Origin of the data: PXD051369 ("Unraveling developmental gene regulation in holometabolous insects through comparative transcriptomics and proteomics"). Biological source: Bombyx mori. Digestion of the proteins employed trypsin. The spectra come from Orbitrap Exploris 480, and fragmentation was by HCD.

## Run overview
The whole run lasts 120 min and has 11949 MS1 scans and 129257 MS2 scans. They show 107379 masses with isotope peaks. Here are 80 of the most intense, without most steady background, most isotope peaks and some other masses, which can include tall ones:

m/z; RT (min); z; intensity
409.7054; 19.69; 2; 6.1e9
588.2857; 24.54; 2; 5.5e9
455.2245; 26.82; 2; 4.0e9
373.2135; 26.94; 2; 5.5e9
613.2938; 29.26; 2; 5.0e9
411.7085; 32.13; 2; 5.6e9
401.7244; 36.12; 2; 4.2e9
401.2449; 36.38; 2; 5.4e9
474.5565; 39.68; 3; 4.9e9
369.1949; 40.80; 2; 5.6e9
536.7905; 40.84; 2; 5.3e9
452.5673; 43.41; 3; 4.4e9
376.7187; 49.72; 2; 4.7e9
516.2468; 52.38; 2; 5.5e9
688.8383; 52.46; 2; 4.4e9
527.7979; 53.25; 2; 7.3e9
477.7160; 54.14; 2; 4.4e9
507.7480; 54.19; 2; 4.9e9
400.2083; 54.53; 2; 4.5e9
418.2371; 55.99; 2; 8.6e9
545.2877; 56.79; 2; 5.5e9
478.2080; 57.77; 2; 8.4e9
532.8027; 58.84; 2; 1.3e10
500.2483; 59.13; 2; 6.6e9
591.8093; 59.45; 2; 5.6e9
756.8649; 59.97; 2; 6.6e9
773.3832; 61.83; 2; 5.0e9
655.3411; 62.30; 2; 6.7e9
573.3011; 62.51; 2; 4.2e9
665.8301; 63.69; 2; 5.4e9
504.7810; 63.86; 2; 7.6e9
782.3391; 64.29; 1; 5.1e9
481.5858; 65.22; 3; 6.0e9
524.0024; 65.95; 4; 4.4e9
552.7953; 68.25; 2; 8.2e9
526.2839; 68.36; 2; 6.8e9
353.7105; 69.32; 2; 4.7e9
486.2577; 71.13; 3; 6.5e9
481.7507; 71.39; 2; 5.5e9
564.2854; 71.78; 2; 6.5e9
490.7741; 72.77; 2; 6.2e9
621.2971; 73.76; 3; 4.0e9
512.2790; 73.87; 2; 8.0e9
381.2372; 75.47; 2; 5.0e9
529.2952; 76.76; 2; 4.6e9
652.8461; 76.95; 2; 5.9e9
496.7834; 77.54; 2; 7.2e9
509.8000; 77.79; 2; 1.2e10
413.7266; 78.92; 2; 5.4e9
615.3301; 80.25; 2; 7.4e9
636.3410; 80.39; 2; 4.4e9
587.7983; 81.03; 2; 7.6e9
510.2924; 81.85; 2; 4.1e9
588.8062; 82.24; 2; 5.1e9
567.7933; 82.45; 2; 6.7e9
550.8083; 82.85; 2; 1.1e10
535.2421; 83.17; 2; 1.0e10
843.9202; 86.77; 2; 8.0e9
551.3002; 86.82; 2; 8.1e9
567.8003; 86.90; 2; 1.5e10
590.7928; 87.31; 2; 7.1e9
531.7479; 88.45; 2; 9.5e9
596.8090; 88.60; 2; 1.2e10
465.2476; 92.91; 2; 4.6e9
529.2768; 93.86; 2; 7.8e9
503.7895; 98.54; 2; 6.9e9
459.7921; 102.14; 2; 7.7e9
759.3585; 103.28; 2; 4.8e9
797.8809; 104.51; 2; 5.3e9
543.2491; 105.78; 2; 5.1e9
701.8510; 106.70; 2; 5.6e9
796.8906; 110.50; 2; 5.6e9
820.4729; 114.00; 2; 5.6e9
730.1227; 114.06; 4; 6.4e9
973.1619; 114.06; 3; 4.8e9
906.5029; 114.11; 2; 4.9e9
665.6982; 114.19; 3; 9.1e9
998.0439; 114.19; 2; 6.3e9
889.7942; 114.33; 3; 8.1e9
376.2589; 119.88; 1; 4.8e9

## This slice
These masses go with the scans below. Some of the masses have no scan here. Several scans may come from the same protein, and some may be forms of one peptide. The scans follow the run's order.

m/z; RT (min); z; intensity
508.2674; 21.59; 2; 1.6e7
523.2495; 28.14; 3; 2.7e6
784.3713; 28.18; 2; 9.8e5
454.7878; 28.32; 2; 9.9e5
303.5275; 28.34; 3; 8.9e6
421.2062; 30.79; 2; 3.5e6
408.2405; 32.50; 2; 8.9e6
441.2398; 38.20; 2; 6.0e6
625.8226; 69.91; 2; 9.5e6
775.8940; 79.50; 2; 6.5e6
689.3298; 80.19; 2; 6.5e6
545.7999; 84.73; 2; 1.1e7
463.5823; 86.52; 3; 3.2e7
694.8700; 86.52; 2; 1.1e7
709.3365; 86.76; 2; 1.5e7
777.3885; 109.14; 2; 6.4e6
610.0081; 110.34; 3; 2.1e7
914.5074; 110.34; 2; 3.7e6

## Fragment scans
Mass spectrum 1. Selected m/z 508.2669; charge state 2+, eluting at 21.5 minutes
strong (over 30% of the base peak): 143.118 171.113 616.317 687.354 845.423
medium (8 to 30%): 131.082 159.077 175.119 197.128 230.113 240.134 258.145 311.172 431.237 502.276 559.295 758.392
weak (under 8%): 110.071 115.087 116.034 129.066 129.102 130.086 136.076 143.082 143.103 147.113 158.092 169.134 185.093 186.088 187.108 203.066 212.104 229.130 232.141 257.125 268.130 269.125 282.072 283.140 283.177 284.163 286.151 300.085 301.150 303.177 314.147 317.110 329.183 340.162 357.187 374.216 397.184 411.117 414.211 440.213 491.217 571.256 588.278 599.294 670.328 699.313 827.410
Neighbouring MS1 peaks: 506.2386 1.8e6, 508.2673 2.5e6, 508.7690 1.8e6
Ions assigned:
ion	m/z
y1	175.12
y3	303.18
y4	374.22
y5	431.24
y6	502.28
y7	559.30
y8	616.32
y9	687.35
y10	758.39
y11	845.42
b2	171.11
b3	258.15
b4	329.18
y1-NH3	158.09
y2-NH3	229.13
y3-NH3	286.15
y4-NH3	357.19
y5-NH3	414.21
y8-NH3	599.29
y9-NH3	670.33
y11-H2O	827.41
b3-H2O	240.13
b4-H2O	311.17
a2	143.12
AA-CO internal	115.09
AG internal	129.07
SA-CO internal	131.08
AA internal	143.08
SA internal	159.08
AGG internal	186.09
VS internal	187.11
SAA-H2O internal	212.10
SAA internal	230.11
AAGG internal	257.13
Possible peptides:
* AVSAAGGAGAGAR (prob. 99%)
Protein: Hypoxia up-regulated protein 1 (101746297, A0A1L6UW57)

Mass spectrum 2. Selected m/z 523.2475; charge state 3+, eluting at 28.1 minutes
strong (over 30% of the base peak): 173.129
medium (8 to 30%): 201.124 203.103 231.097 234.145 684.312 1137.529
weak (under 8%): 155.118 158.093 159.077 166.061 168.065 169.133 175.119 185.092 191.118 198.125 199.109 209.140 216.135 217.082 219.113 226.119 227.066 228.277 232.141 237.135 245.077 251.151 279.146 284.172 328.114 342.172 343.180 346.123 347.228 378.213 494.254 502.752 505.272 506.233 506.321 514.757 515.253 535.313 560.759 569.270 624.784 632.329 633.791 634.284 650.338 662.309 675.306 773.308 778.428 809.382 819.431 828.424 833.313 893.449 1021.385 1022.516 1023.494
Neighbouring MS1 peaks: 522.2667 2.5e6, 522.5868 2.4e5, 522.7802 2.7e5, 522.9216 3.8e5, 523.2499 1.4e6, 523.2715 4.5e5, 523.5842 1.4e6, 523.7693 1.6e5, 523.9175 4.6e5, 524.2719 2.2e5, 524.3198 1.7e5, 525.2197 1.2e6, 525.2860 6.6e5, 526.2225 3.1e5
Ions assigned:
ion	m/z
y2	234.15
y3	347.23
y5	535.31
y6	650.34
y7	778.43
y8	893.45
y9	1022.52
y10	1137.53
y10 2+	569.27
y11 2+	633.79
y12 2+	684.31
b2	201.12
y2-H2O	216.14
y6-H2O	632.33
y9-H2O 2+	502.75
y10-NH3 2+	560.76
y11-H2O 2+	624.78
y12-H2O 2+	675.31
a2	173.13
TE-CO internal	203.10
ED-CO internal	217.08
ED-H2O internal	227.07
TE internal	231.10
ED internal	245.08
TED-H2O internal	328.11
TED internal	346.12
Possible peptides:
* TVTEDEDKDSTLSK (prob. 99%)
Protein: Hypoxia up-regulated protein 1 (101746297, A0A1L6UW57)

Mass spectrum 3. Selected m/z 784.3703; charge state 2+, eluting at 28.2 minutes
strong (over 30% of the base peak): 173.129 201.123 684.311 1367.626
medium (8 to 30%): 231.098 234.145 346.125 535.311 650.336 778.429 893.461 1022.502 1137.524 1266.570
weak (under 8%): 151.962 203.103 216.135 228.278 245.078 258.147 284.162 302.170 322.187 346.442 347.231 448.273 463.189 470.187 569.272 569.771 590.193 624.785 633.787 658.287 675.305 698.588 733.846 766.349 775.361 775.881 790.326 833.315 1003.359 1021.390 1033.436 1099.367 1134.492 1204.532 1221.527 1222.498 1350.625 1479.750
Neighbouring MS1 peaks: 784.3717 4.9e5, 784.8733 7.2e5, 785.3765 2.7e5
The same neutral mass as scan 2, in a different charge state and at about the same time. Shared peaks include that scan's y6, y7, y8, y9, y10, y10 2+, y11 2+ and y12 2+.
Ions assigned:
ion	m/z
y2	234.15
y3	347.23
y4	448.27
y5	535.31
y6	650.34
y7	778.43
y8	893.46
y9	1022.50
y10	1137.52
y10 2+	569.27
y11	1266.57
y11 2+	633.79
y12	1367.63
y12 2+	684.31
y13 2+	733.85
b2	201.12
b3	302.17
b9	1033.44
b11	1221.53
y2-H2O	216.14
y11-H2O 2+	624.79
y12-H2O 2+	675.31
b3-H2O	284.16
a2	173.13
parent-H2O 2+	775.36
TE-CO internal	203.10
TE internal	231.10
ED internal	245.08
TED internal	346.13
Possible peptides:
* TVTEDEDKDSTLSK (prob. 99%)
Protein: Hypoxia up-regulated protein 1 (101746297, A0A1L6UW57)

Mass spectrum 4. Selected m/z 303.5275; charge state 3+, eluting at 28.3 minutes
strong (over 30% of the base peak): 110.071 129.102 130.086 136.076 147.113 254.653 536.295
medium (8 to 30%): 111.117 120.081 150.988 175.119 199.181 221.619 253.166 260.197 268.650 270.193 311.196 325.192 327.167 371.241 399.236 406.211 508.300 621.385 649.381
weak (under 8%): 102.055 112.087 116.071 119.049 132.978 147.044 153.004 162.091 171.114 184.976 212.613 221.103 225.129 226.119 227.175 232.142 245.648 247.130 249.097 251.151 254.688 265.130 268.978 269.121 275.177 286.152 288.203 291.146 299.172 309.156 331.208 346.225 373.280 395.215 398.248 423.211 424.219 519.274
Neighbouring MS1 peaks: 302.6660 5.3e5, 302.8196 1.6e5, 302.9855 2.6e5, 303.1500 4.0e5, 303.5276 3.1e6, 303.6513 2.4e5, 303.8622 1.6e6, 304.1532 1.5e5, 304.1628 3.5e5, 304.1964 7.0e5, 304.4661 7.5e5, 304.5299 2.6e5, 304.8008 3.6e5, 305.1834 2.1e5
Ions assigned:
ion	m/z
y1	147.11
y2	260.20
y3	373.28
y6 2+	398.25
b2	270.19
b3	399.24
b4	536.30
b4 2+	268.65
b5	649.38
b5 2+	325.19
y1-H2O	129.10
y1-NH3	130.09
b2-NH3	253.17
b4-NH3	519.27
a3	371.24
a4	508.30
a5	621.39
REH internal	423.21
E immonium	102.06
H immonium	110.07
R-NH3 immonium	112.09
Possible peptides:
* LREHLIK (prob. 99%)
Protein: Hypoxia up-regulated protein 1 (101746297, A0A1L6UW57)

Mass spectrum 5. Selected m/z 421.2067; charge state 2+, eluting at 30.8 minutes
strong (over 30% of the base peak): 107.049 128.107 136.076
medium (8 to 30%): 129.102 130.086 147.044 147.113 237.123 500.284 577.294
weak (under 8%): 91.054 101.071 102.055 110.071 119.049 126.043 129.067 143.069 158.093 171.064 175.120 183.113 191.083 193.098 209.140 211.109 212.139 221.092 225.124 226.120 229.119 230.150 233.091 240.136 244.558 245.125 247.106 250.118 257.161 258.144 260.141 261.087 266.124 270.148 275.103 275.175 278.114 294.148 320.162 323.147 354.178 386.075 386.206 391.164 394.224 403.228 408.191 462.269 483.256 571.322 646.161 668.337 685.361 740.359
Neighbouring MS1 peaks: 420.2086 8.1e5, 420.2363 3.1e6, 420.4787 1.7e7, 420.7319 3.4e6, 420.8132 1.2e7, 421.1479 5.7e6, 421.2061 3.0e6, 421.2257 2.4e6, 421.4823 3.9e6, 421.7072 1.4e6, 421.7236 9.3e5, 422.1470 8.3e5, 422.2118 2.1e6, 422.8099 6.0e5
Ions assigned:
ion	m/z
y1	175.12
y4	462.27
y5	577.29
y6	740.36
y1-NH3	158.09
y2-NH3	245.13
b2-H2O	247.11
a2	237.12
Y immonium	136.08
Possible peptides:
* TYDSISR (prob. 95%)
Protein: Alpha-soluble NSF attachment protein (101743209, A0A8R2AG35)

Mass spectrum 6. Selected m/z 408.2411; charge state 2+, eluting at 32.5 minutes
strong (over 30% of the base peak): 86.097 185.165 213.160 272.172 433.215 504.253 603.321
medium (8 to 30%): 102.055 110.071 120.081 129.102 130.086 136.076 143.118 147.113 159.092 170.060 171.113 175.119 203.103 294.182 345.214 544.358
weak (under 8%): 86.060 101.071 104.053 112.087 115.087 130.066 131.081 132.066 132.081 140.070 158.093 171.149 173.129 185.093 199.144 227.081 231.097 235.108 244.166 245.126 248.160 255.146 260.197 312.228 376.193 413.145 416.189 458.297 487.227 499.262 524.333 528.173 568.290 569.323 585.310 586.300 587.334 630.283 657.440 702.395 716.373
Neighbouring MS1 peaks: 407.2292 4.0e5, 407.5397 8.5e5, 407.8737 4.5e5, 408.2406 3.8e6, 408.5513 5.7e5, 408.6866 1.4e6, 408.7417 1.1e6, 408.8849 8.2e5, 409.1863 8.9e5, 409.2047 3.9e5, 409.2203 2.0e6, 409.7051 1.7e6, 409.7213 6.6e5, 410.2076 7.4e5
Ions assigned:
ion	m/z
y1	175.12
y4	376.19
y5	433.22
y6	504.25
y7	603.32
y8	702.40
b2	213.16
b3	312.23
y1-NH3	158.09
y2-NH3	245.13
y5-NH3	416.19
y6-NH3	487.23
y7-H2O	585.31
y7-NH3	586.30
a2	185.17
VA-CO internal	143.12
VA internal	171.11
VV-CO internal	171.15
VV internal	199.14
L/I immonium	86.10
R-NH3 immonium	112.09
Possible peptides:
* LVVAGGGSR (prob. 99%)
Protein: Hypoxia up-regulated protein 1 (101746297, A0A1L6UW57)

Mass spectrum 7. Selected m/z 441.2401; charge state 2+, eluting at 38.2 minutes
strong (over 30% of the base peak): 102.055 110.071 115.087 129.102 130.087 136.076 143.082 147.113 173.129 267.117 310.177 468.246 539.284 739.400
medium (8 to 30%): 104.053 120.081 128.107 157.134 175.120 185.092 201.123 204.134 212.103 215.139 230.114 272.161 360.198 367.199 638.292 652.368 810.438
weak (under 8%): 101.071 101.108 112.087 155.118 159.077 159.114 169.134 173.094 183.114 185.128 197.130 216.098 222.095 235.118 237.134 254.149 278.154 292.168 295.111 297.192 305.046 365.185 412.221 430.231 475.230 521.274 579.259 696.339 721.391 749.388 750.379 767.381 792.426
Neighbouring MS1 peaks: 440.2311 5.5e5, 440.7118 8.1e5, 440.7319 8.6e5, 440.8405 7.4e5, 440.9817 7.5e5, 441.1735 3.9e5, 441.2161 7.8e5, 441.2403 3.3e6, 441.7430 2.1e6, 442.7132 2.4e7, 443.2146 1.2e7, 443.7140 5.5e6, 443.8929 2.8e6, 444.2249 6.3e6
Ions assigned:
ion	m/z
y1	147.11
y2	310.18
y3	367.20
y4	468.25
y5	539.28
y6	652.37
y7	739.40
y8	810.44
b2	143.08
b3	230.11
y1-H2O	129.10
y1-NH3	130.09
y2-H2O	292.17
y5-H2O	521.27
y7-H2O	721.39
y8-H2O	792.43
b3-H2O	212.10
a2	115.09
LA-CO internal	157.13
AS internal	159.08
AT internal	173.09
SL-CO internal	173.13
SL-H2O internal	183.11
LA internal	185.13
SL internal	201.12
ASL-H2O internal	254.15
ASL internal	272.16
K immonium	101.11
Y immonium	136.08
Possible peptides:
* AASLATGYK (prob. 99%)
Protein: Hypoxia up-regulated protein 1 (101746297, A0A1L6UW57)

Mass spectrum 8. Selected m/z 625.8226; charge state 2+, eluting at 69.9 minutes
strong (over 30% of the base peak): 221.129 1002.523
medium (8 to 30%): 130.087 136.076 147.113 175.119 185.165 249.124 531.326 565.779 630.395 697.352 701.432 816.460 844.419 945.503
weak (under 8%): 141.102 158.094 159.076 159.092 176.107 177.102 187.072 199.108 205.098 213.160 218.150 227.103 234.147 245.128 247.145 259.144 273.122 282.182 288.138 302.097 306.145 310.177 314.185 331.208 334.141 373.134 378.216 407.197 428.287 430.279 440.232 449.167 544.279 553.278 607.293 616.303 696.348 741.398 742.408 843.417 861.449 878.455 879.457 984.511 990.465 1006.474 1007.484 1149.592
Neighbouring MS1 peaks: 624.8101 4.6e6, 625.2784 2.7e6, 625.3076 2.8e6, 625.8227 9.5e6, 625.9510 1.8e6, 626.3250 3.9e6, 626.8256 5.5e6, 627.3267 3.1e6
Ions assigned:
ion	m/z
y1	175.12
y3	331.21
y4	430.28
y5	531.33
y6	630.40
y7	701.43
y8	816.46
y9	945.50
y10	1002.52
y11	1149.59
b2	249.12
b3	306.15
y1-NH3	158.09
y3-NH3	314.19
y10-H2O	984.51
b3-H2O	288.14
a2	221.13
GE-CO internal	159.08
FG-CO internal	177.10
GE internal	187.07
FG internal	205.10
GED internal	302.10
FGE internal	334.14
GEDA internal	373.13
FGED internal	449.17
Possible peptides:
* TFGEDAVTVGVR (prob. 99%)
Protein: Hypoxia up-regulated protein 1 (101746297, A0A1L6UW57)

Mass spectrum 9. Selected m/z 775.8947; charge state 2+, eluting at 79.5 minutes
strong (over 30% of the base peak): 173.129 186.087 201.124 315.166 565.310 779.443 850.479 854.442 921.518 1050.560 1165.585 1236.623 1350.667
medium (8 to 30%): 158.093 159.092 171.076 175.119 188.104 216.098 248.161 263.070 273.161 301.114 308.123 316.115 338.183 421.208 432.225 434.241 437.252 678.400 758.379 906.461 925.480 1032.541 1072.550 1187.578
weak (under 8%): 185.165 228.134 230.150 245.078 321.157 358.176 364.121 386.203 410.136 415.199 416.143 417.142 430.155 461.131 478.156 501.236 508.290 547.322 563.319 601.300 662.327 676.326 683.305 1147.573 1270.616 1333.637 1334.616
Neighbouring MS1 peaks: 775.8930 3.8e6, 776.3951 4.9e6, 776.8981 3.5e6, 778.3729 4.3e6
Ions assigned:
ion	m/z
y1	175.12
y2	338.18
y3	437.25
y4	508.29
y5	565.31
y6	678.40
y7	779.44
y8	850.48
y9	921.52
y10	1050.56
y11	1165.59
y12	1236.62
y13	1350.67
b2	201.12
b3	315.17
b4	386.20
b5	501.24
y1-NH3	158.09
y2-NH3	321.16
y10-H2O	1032.54
y11-H2O	1147.57
y13-NH3	1333.64
b7-H2O	683.31
a2	173.13
NA internal	186.09
IN internal	228.13
DE internal	245.08
NAD internal	301.11
ADE internal	316.12
NADE internal	430.16
Possible peptides:
* SINADEAATLGAVYR (prob. 99%)
Protein: Hypoxia up-regulated protein 1 (101746297, A0A1L6UW57)

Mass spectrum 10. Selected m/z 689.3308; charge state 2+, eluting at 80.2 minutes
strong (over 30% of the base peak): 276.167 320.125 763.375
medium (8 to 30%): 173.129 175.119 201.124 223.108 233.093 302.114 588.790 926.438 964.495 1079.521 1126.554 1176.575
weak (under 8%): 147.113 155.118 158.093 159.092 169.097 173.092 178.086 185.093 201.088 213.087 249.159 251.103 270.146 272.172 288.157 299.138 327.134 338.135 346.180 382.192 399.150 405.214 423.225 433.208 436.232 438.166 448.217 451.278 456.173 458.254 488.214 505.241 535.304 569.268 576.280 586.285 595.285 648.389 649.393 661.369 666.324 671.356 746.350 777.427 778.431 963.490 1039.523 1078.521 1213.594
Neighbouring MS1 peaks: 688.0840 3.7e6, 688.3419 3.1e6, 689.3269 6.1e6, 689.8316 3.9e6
Ions assigned:
ion	m/z
y1	175.12
y2	276.17
y4	448.22
y5	595.29
y6	666.32
y7	763.38
y7 2+	382.19
y8	926.44
y9	1039.52
y10	1126.55
y11	1213.59
b2	251.10
b3	338.14
y1-NH3	158.09
y7-NH3	746.35
b2-H2O	233.09
b3-H2O	320.13
b4-H2O	433.21
a2	223.11
PA internal	169.10
SL-CO internal	173.13
SL internal	201.12
SSL-H2O internal	270.15
SSL internal	288.16
PAFGD internal	488.21
Possible peptides:
* YSSLYPAFGDTR with an M+1 precursor (prob. 99%)
Protein: Alpha-soluble NSF attachment protein (101743209, A0A8R2AG35)

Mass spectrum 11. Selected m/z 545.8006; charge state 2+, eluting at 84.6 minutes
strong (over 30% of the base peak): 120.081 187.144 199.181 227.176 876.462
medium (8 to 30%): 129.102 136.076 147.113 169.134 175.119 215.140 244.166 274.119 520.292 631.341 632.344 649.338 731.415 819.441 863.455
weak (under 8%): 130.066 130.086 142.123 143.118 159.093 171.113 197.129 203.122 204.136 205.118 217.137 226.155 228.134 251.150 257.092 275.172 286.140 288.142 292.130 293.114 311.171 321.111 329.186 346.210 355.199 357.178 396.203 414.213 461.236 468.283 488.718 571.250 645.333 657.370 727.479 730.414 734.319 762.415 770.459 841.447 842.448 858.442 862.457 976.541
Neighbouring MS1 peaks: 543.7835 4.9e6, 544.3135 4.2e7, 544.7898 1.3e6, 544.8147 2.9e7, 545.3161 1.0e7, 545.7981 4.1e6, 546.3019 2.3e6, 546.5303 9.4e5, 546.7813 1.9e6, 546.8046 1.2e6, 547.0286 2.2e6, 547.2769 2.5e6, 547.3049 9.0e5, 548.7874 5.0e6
Ions assigned:
ion	m/z
y1	175.12
y4	520.29
y5	649.34
y6	762.42
y7	819.44
y8	876.46
b2	215.14
b4	329.19
b2-H2O	197.13
b4-H2O	311.17
a2	187.14
a3	244.17
LG-CO internal	143.12
LG internal	171.11
LGG internal	228.13
GGLE internal	357.18
Possible peptides:
* TLGGLEMTLR (prob. 99%)
Protein: Hypoxia up-regulated protein 1 (101746297, A0A1L6UW57)

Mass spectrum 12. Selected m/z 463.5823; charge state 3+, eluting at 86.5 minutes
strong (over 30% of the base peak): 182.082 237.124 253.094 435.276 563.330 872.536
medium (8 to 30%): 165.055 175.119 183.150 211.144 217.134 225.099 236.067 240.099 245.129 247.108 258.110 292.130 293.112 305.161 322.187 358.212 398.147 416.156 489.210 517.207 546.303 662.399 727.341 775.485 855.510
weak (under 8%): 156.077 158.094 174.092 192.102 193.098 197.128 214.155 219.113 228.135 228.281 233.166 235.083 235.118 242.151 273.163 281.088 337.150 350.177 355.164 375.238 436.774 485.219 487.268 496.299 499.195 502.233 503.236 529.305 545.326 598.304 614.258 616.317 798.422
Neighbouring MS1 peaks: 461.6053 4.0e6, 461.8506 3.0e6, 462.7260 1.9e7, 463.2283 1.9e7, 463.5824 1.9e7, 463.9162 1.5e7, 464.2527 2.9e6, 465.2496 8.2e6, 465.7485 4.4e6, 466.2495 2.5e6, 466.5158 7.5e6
Ions assigned:
ion	m/z
y1	175.12
y2	322.19
y3	435.28
y4	563.33
y5	662.40
y6	775.49
y7	872.54
y7 2+	436.77
b4	517.21
b5	614.26
b6	727.34
y1-NH3	158.09
y2-NH3	305.16
y4-NH3	546.30
y7-NH3	855.51
b2-H2O	247.11
b4-H2O	499.20
a2	237.12
a4	489.21
PL-CO internal	183.15
PL internal	211.14
QL-CO internal	214.16
DH-CO internal	225.10
VQ internal	228.14
HP internal	235.12
QL internal	242.15
DH internal	253.09
YDH internal	416.16
Possible peptides:
* TYDHPLVQLFR (prob. 99%)
Protein: Hypoxia up-regulated protein 1 (101746297, A0A1L6UW57)

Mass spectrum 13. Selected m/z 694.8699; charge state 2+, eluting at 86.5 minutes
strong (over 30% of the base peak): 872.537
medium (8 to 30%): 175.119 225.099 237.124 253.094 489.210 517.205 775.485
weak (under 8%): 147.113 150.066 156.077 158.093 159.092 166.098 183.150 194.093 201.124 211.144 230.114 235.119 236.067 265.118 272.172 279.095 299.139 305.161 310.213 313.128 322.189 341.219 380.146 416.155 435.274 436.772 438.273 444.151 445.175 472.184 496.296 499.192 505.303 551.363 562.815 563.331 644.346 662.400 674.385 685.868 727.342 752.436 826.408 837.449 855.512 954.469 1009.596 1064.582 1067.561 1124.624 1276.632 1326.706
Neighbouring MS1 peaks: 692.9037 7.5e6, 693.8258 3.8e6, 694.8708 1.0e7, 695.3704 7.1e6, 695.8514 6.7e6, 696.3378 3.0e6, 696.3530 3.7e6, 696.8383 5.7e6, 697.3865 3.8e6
Same neutral mass as scan 12, at another charge and at about the same time. Recurring here: scan 12's y1, y2, y3, y4, y5, y6, y7 and y7 2+.
Ions assigned:
ion	m/z
y1	175.12
y2	322.19
y3	435.27
y4	563.33
y5	662.40
y6	775.49
y7	872.54
y7 2+	436.77
y8	1009.60
y8 2+	505.30
y9	1124.62
y9 2+	562.82
y10 2+	644.35
b2	265.12
b3	380.15
b4	517.21
b6	727.34
b7	826.41
b8	954.47
b9	1067.56
y1-NH3	158.09
y2-NH3	305.16
y7-NH3	855.51
b4-H2O	499.19
a2	237.12
a4	489.21
parent-H2O 2+	685.87
PL-CO internal	183.15
PL internal	211.14
DH-CO internal	225.10
HP internal	235.12
DH internal	253.09
PLV internal	310.21
LVQ internal	341.22
YDH internal	416.16
PLVQ internal	438.27
Possible peptides:
* TYDHPLVQLFR (prob. 99%)
Protein: Hypoxia up-regulated protein 1 (101746297, A0A1L6UW57)

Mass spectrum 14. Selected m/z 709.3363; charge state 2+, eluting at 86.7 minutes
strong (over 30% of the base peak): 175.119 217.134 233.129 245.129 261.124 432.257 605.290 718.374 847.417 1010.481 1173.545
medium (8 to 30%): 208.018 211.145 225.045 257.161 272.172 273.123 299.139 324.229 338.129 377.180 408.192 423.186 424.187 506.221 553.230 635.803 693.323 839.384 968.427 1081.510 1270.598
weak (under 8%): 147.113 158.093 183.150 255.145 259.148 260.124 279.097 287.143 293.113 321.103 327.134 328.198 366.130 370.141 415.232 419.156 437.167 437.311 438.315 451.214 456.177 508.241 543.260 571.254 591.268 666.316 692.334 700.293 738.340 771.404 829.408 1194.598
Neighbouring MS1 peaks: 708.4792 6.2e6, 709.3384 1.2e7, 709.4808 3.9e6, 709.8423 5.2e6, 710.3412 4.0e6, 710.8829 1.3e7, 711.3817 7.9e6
Ions assigned:
ion	m/z
y1	175.12
y3	377.18
y4	506.22
y5	605.29
y6	718.37
y7	847.42
y8	1010.48
y9	1173.55
y10	1270.60
y10 2+	635.80
b2	245.13
b3	408.19
b4	571.25
b5	700.29
y1-NH3	158.09
y2-NH3	273.12
y7-H2O	829.41
a2	217.13
a4	543.26
PY-CO internal	233.13
PY internal	261.12
YE internal	293.11
YY-CO internal	299.14
YY internal	327.13
PYY internal	424.19
YYE internal	456.18
PYYE internal	553.23
PYYEI internal	666.32
Possible peptides:
* FPYYEIVESDR (prob. 99%)
Protein: Hypoxia up-regulated protein 1 (101746297, A0A1L6UW57)

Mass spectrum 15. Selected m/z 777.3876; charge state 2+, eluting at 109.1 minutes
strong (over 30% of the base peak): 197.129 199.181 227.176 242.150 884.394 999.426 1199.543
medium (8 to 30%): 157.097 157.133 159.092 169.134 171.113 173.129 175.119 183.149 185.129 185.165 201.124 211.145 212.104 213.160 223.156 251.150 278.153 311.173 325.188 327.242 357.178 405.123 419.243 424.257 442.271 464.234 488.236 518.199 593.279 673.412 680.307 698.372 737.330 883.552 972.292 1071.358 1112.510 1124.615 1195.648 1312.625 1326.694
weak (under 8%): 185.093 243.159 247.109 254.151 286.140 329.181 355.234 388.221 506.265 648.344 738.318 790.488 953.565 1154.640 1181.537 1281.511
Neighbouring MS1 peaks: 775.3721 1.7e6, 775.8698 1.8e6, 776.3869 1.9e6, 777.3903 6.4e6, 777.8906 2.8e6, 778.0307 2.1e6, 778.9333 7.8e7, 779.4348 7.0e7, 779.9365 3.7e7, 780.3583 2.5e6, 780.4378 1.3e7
Ions assigned:
ion	m/z
y2	278.15
y3	464.23
y4	593.28
y5	680.31
y6	737.33
y7	884.39
y8	999.43
y9	1112.51
y10	1199.54
y11	1312.63
b3	242.15
b4	355.23
b5	442.27
y10-H2O	1181.54
b5-H2O	424.26
a4	327.24
W immonium	159.09
Possible peptides:
* AAVISIDFGSEWMK (prob. 99%)
Protein: Hypoxia up-regulated protein 1 (101746297, A0A1L6UW57)

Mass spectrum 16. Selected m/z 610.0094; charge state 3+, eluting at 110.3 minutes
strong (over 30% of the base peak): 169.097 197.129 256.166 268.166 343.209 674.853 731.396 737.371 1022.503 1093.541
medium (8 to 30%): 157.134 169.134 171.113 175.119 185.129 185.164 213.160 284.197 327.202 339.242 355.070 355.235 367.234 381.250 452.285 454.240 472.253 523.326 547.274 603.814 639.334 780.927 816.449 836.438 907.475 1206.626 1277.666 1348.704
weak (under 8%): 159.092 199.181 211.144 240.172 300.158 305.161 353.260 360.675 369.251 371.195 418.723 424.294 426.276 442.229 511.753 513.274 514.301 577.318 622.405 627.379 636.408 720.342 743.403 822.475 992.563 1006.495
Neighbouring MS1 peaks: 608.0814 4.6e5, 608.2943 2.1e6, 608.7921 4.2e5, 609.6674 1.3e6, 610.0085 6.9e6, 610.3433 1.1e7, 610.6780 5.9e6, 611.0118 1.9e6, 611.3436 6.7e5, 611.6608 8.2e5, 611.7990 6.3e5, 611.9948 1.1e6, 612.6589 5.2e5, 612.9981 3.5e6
Ions assigned:
ion	m/z
y1	175.12
y3	343.21
y4	472.25
y5 2+	305.16
y6	737.37
y7	836.44
y7 2+	418.72
y8	907.48
y8 2+	454.24
y9	1022.50
y9 2+	511.75
y10	1093.54
y10 2+	547.27
y11	1206.63
y11 2+	603.81
y12	1277.67
y12 2+	639.33
y13	1348.70
y13 2+	674.85
y14 2+	731.40
y15 2+	780.93
y16 2+	816.45
b2	197.13
b3	268.17
b4	367.23
b15 2+	743.40
y6-NH3	720.34
y6-NH3 2+	360.68
a2	169.13
a3	240.17
a4	339.24
LA-CO internal	157.13
PA internal	169.10
AV internal	171.11
LA internal	185.13
VL-CO internal	185.16
VL internal	213.16
LAA internal	256.17
AVL internal	284.20
LAD internal	300.16
AALA internal	327.20
AVLA internal	355.24
LAAL internal	369.25
ALAD internal	371.20
PAVL internal	381.25
PAVLA internal	452.29
PAVLAA internal	523.33
Possible peptides:
* VPAVLAALADAVQHEPAR (prob. 99%)
Protein: Hypoxia up-regulated protein 1 (101746297, A0A1L6UW57)

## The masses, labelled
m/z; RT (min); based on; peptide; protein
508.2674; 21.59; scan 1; AVSAAGGAGAGAR; Hypoxia up-regulated protein 1 (A0A1L6UW57)
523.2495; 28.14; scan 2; TVTEDEDKDSTLSK; Hypoxia up-regulated protein 1 (A0A1L6UW57)
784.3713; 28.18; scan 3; TVTEDEDKDSTLSK; Hypoxia up-regulated protein 1 (A0A1L6UW57)
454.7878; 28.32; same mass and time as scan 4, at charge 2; LREHLIK; Hypoxia up-regulated protein 1 (A0A1L6UW57)
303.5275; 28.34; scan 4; LREHLIK; Hypoxia up-regulated protein 1 (A0A1L6UW57)
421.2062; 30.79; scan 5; TYDSISR; Alpha-soluble NSF attachment protein (A0A8R2AG35)
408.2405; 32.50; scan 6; LVVAGGGSR; Hypoxia up-regulated protein 1 (A0A1L6UW57)
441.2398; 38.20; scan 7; AASLATGYK; Hypoxia up-regulated protein 1 (A0A1L6UW57)
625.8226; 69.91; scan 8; TFGEDAVTVGVR; Hypoxia up-regulated protein 1 (A0A1L6UW57)
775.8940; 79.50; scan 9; SINADEAATLGAVYR; Hypoxia up-regulated protein 1 (A0A1L6UW57)
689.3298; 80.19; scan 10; YSSLYPAFGDTR with an M+1 precursor; Alpha-soluble NSF attachment protein (A0A8R2AG35)
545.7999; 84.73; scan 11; TLGGLEMTLR; Hypoxia up-regulated protein 1 (A0A1L6UW57)
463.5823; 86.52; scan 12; TYDHPLVQLFR; Hypoxia up-regulated protein 1 (A0A1L6UW57)
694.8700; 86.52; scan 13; TYDHPLVQLFR; Hypoxia up-regulated protein 1 (A0A1L6UW57)
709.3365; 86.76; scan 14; FPYYEIVESDR; Hypoxia up-regulated protein 1 (A0A1L6UW57)
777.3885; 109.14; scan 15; AAVISIDFGSEWMK; Hypoxia up-regulated protein 1 (A0A1L6UW57)
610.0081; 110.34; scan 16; VPAVLAALADAVQHEPAR; Hypoxia up-regulated protein 1 (A0A1L6UW57)
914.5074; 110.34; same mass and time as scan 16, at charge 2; VPAVLAALADAVQHEPAR; Hypoxia up-regulated protein 1 (A0A1L6UW57)

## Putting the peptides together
- Scans 1, 2, 3, 4, 6, 7, 8, 9, 11, 12, 13, 14, 15 and 16: 12 peptides of Hypoxia up-regulated protein 1 (101746297, A0A1L6UW57). These scans cover residues 27-40, 74-85, 101-111, 114-124, 265-281, 358-421 and 550-563 of its 914 residues.
- Scans 5 and 10: 2 peptides of Alpha-soluble NSF attachment protein (101743209, A0A8R2AG35). These scans cover residues 226-237 and 263-269 of its 292 residues.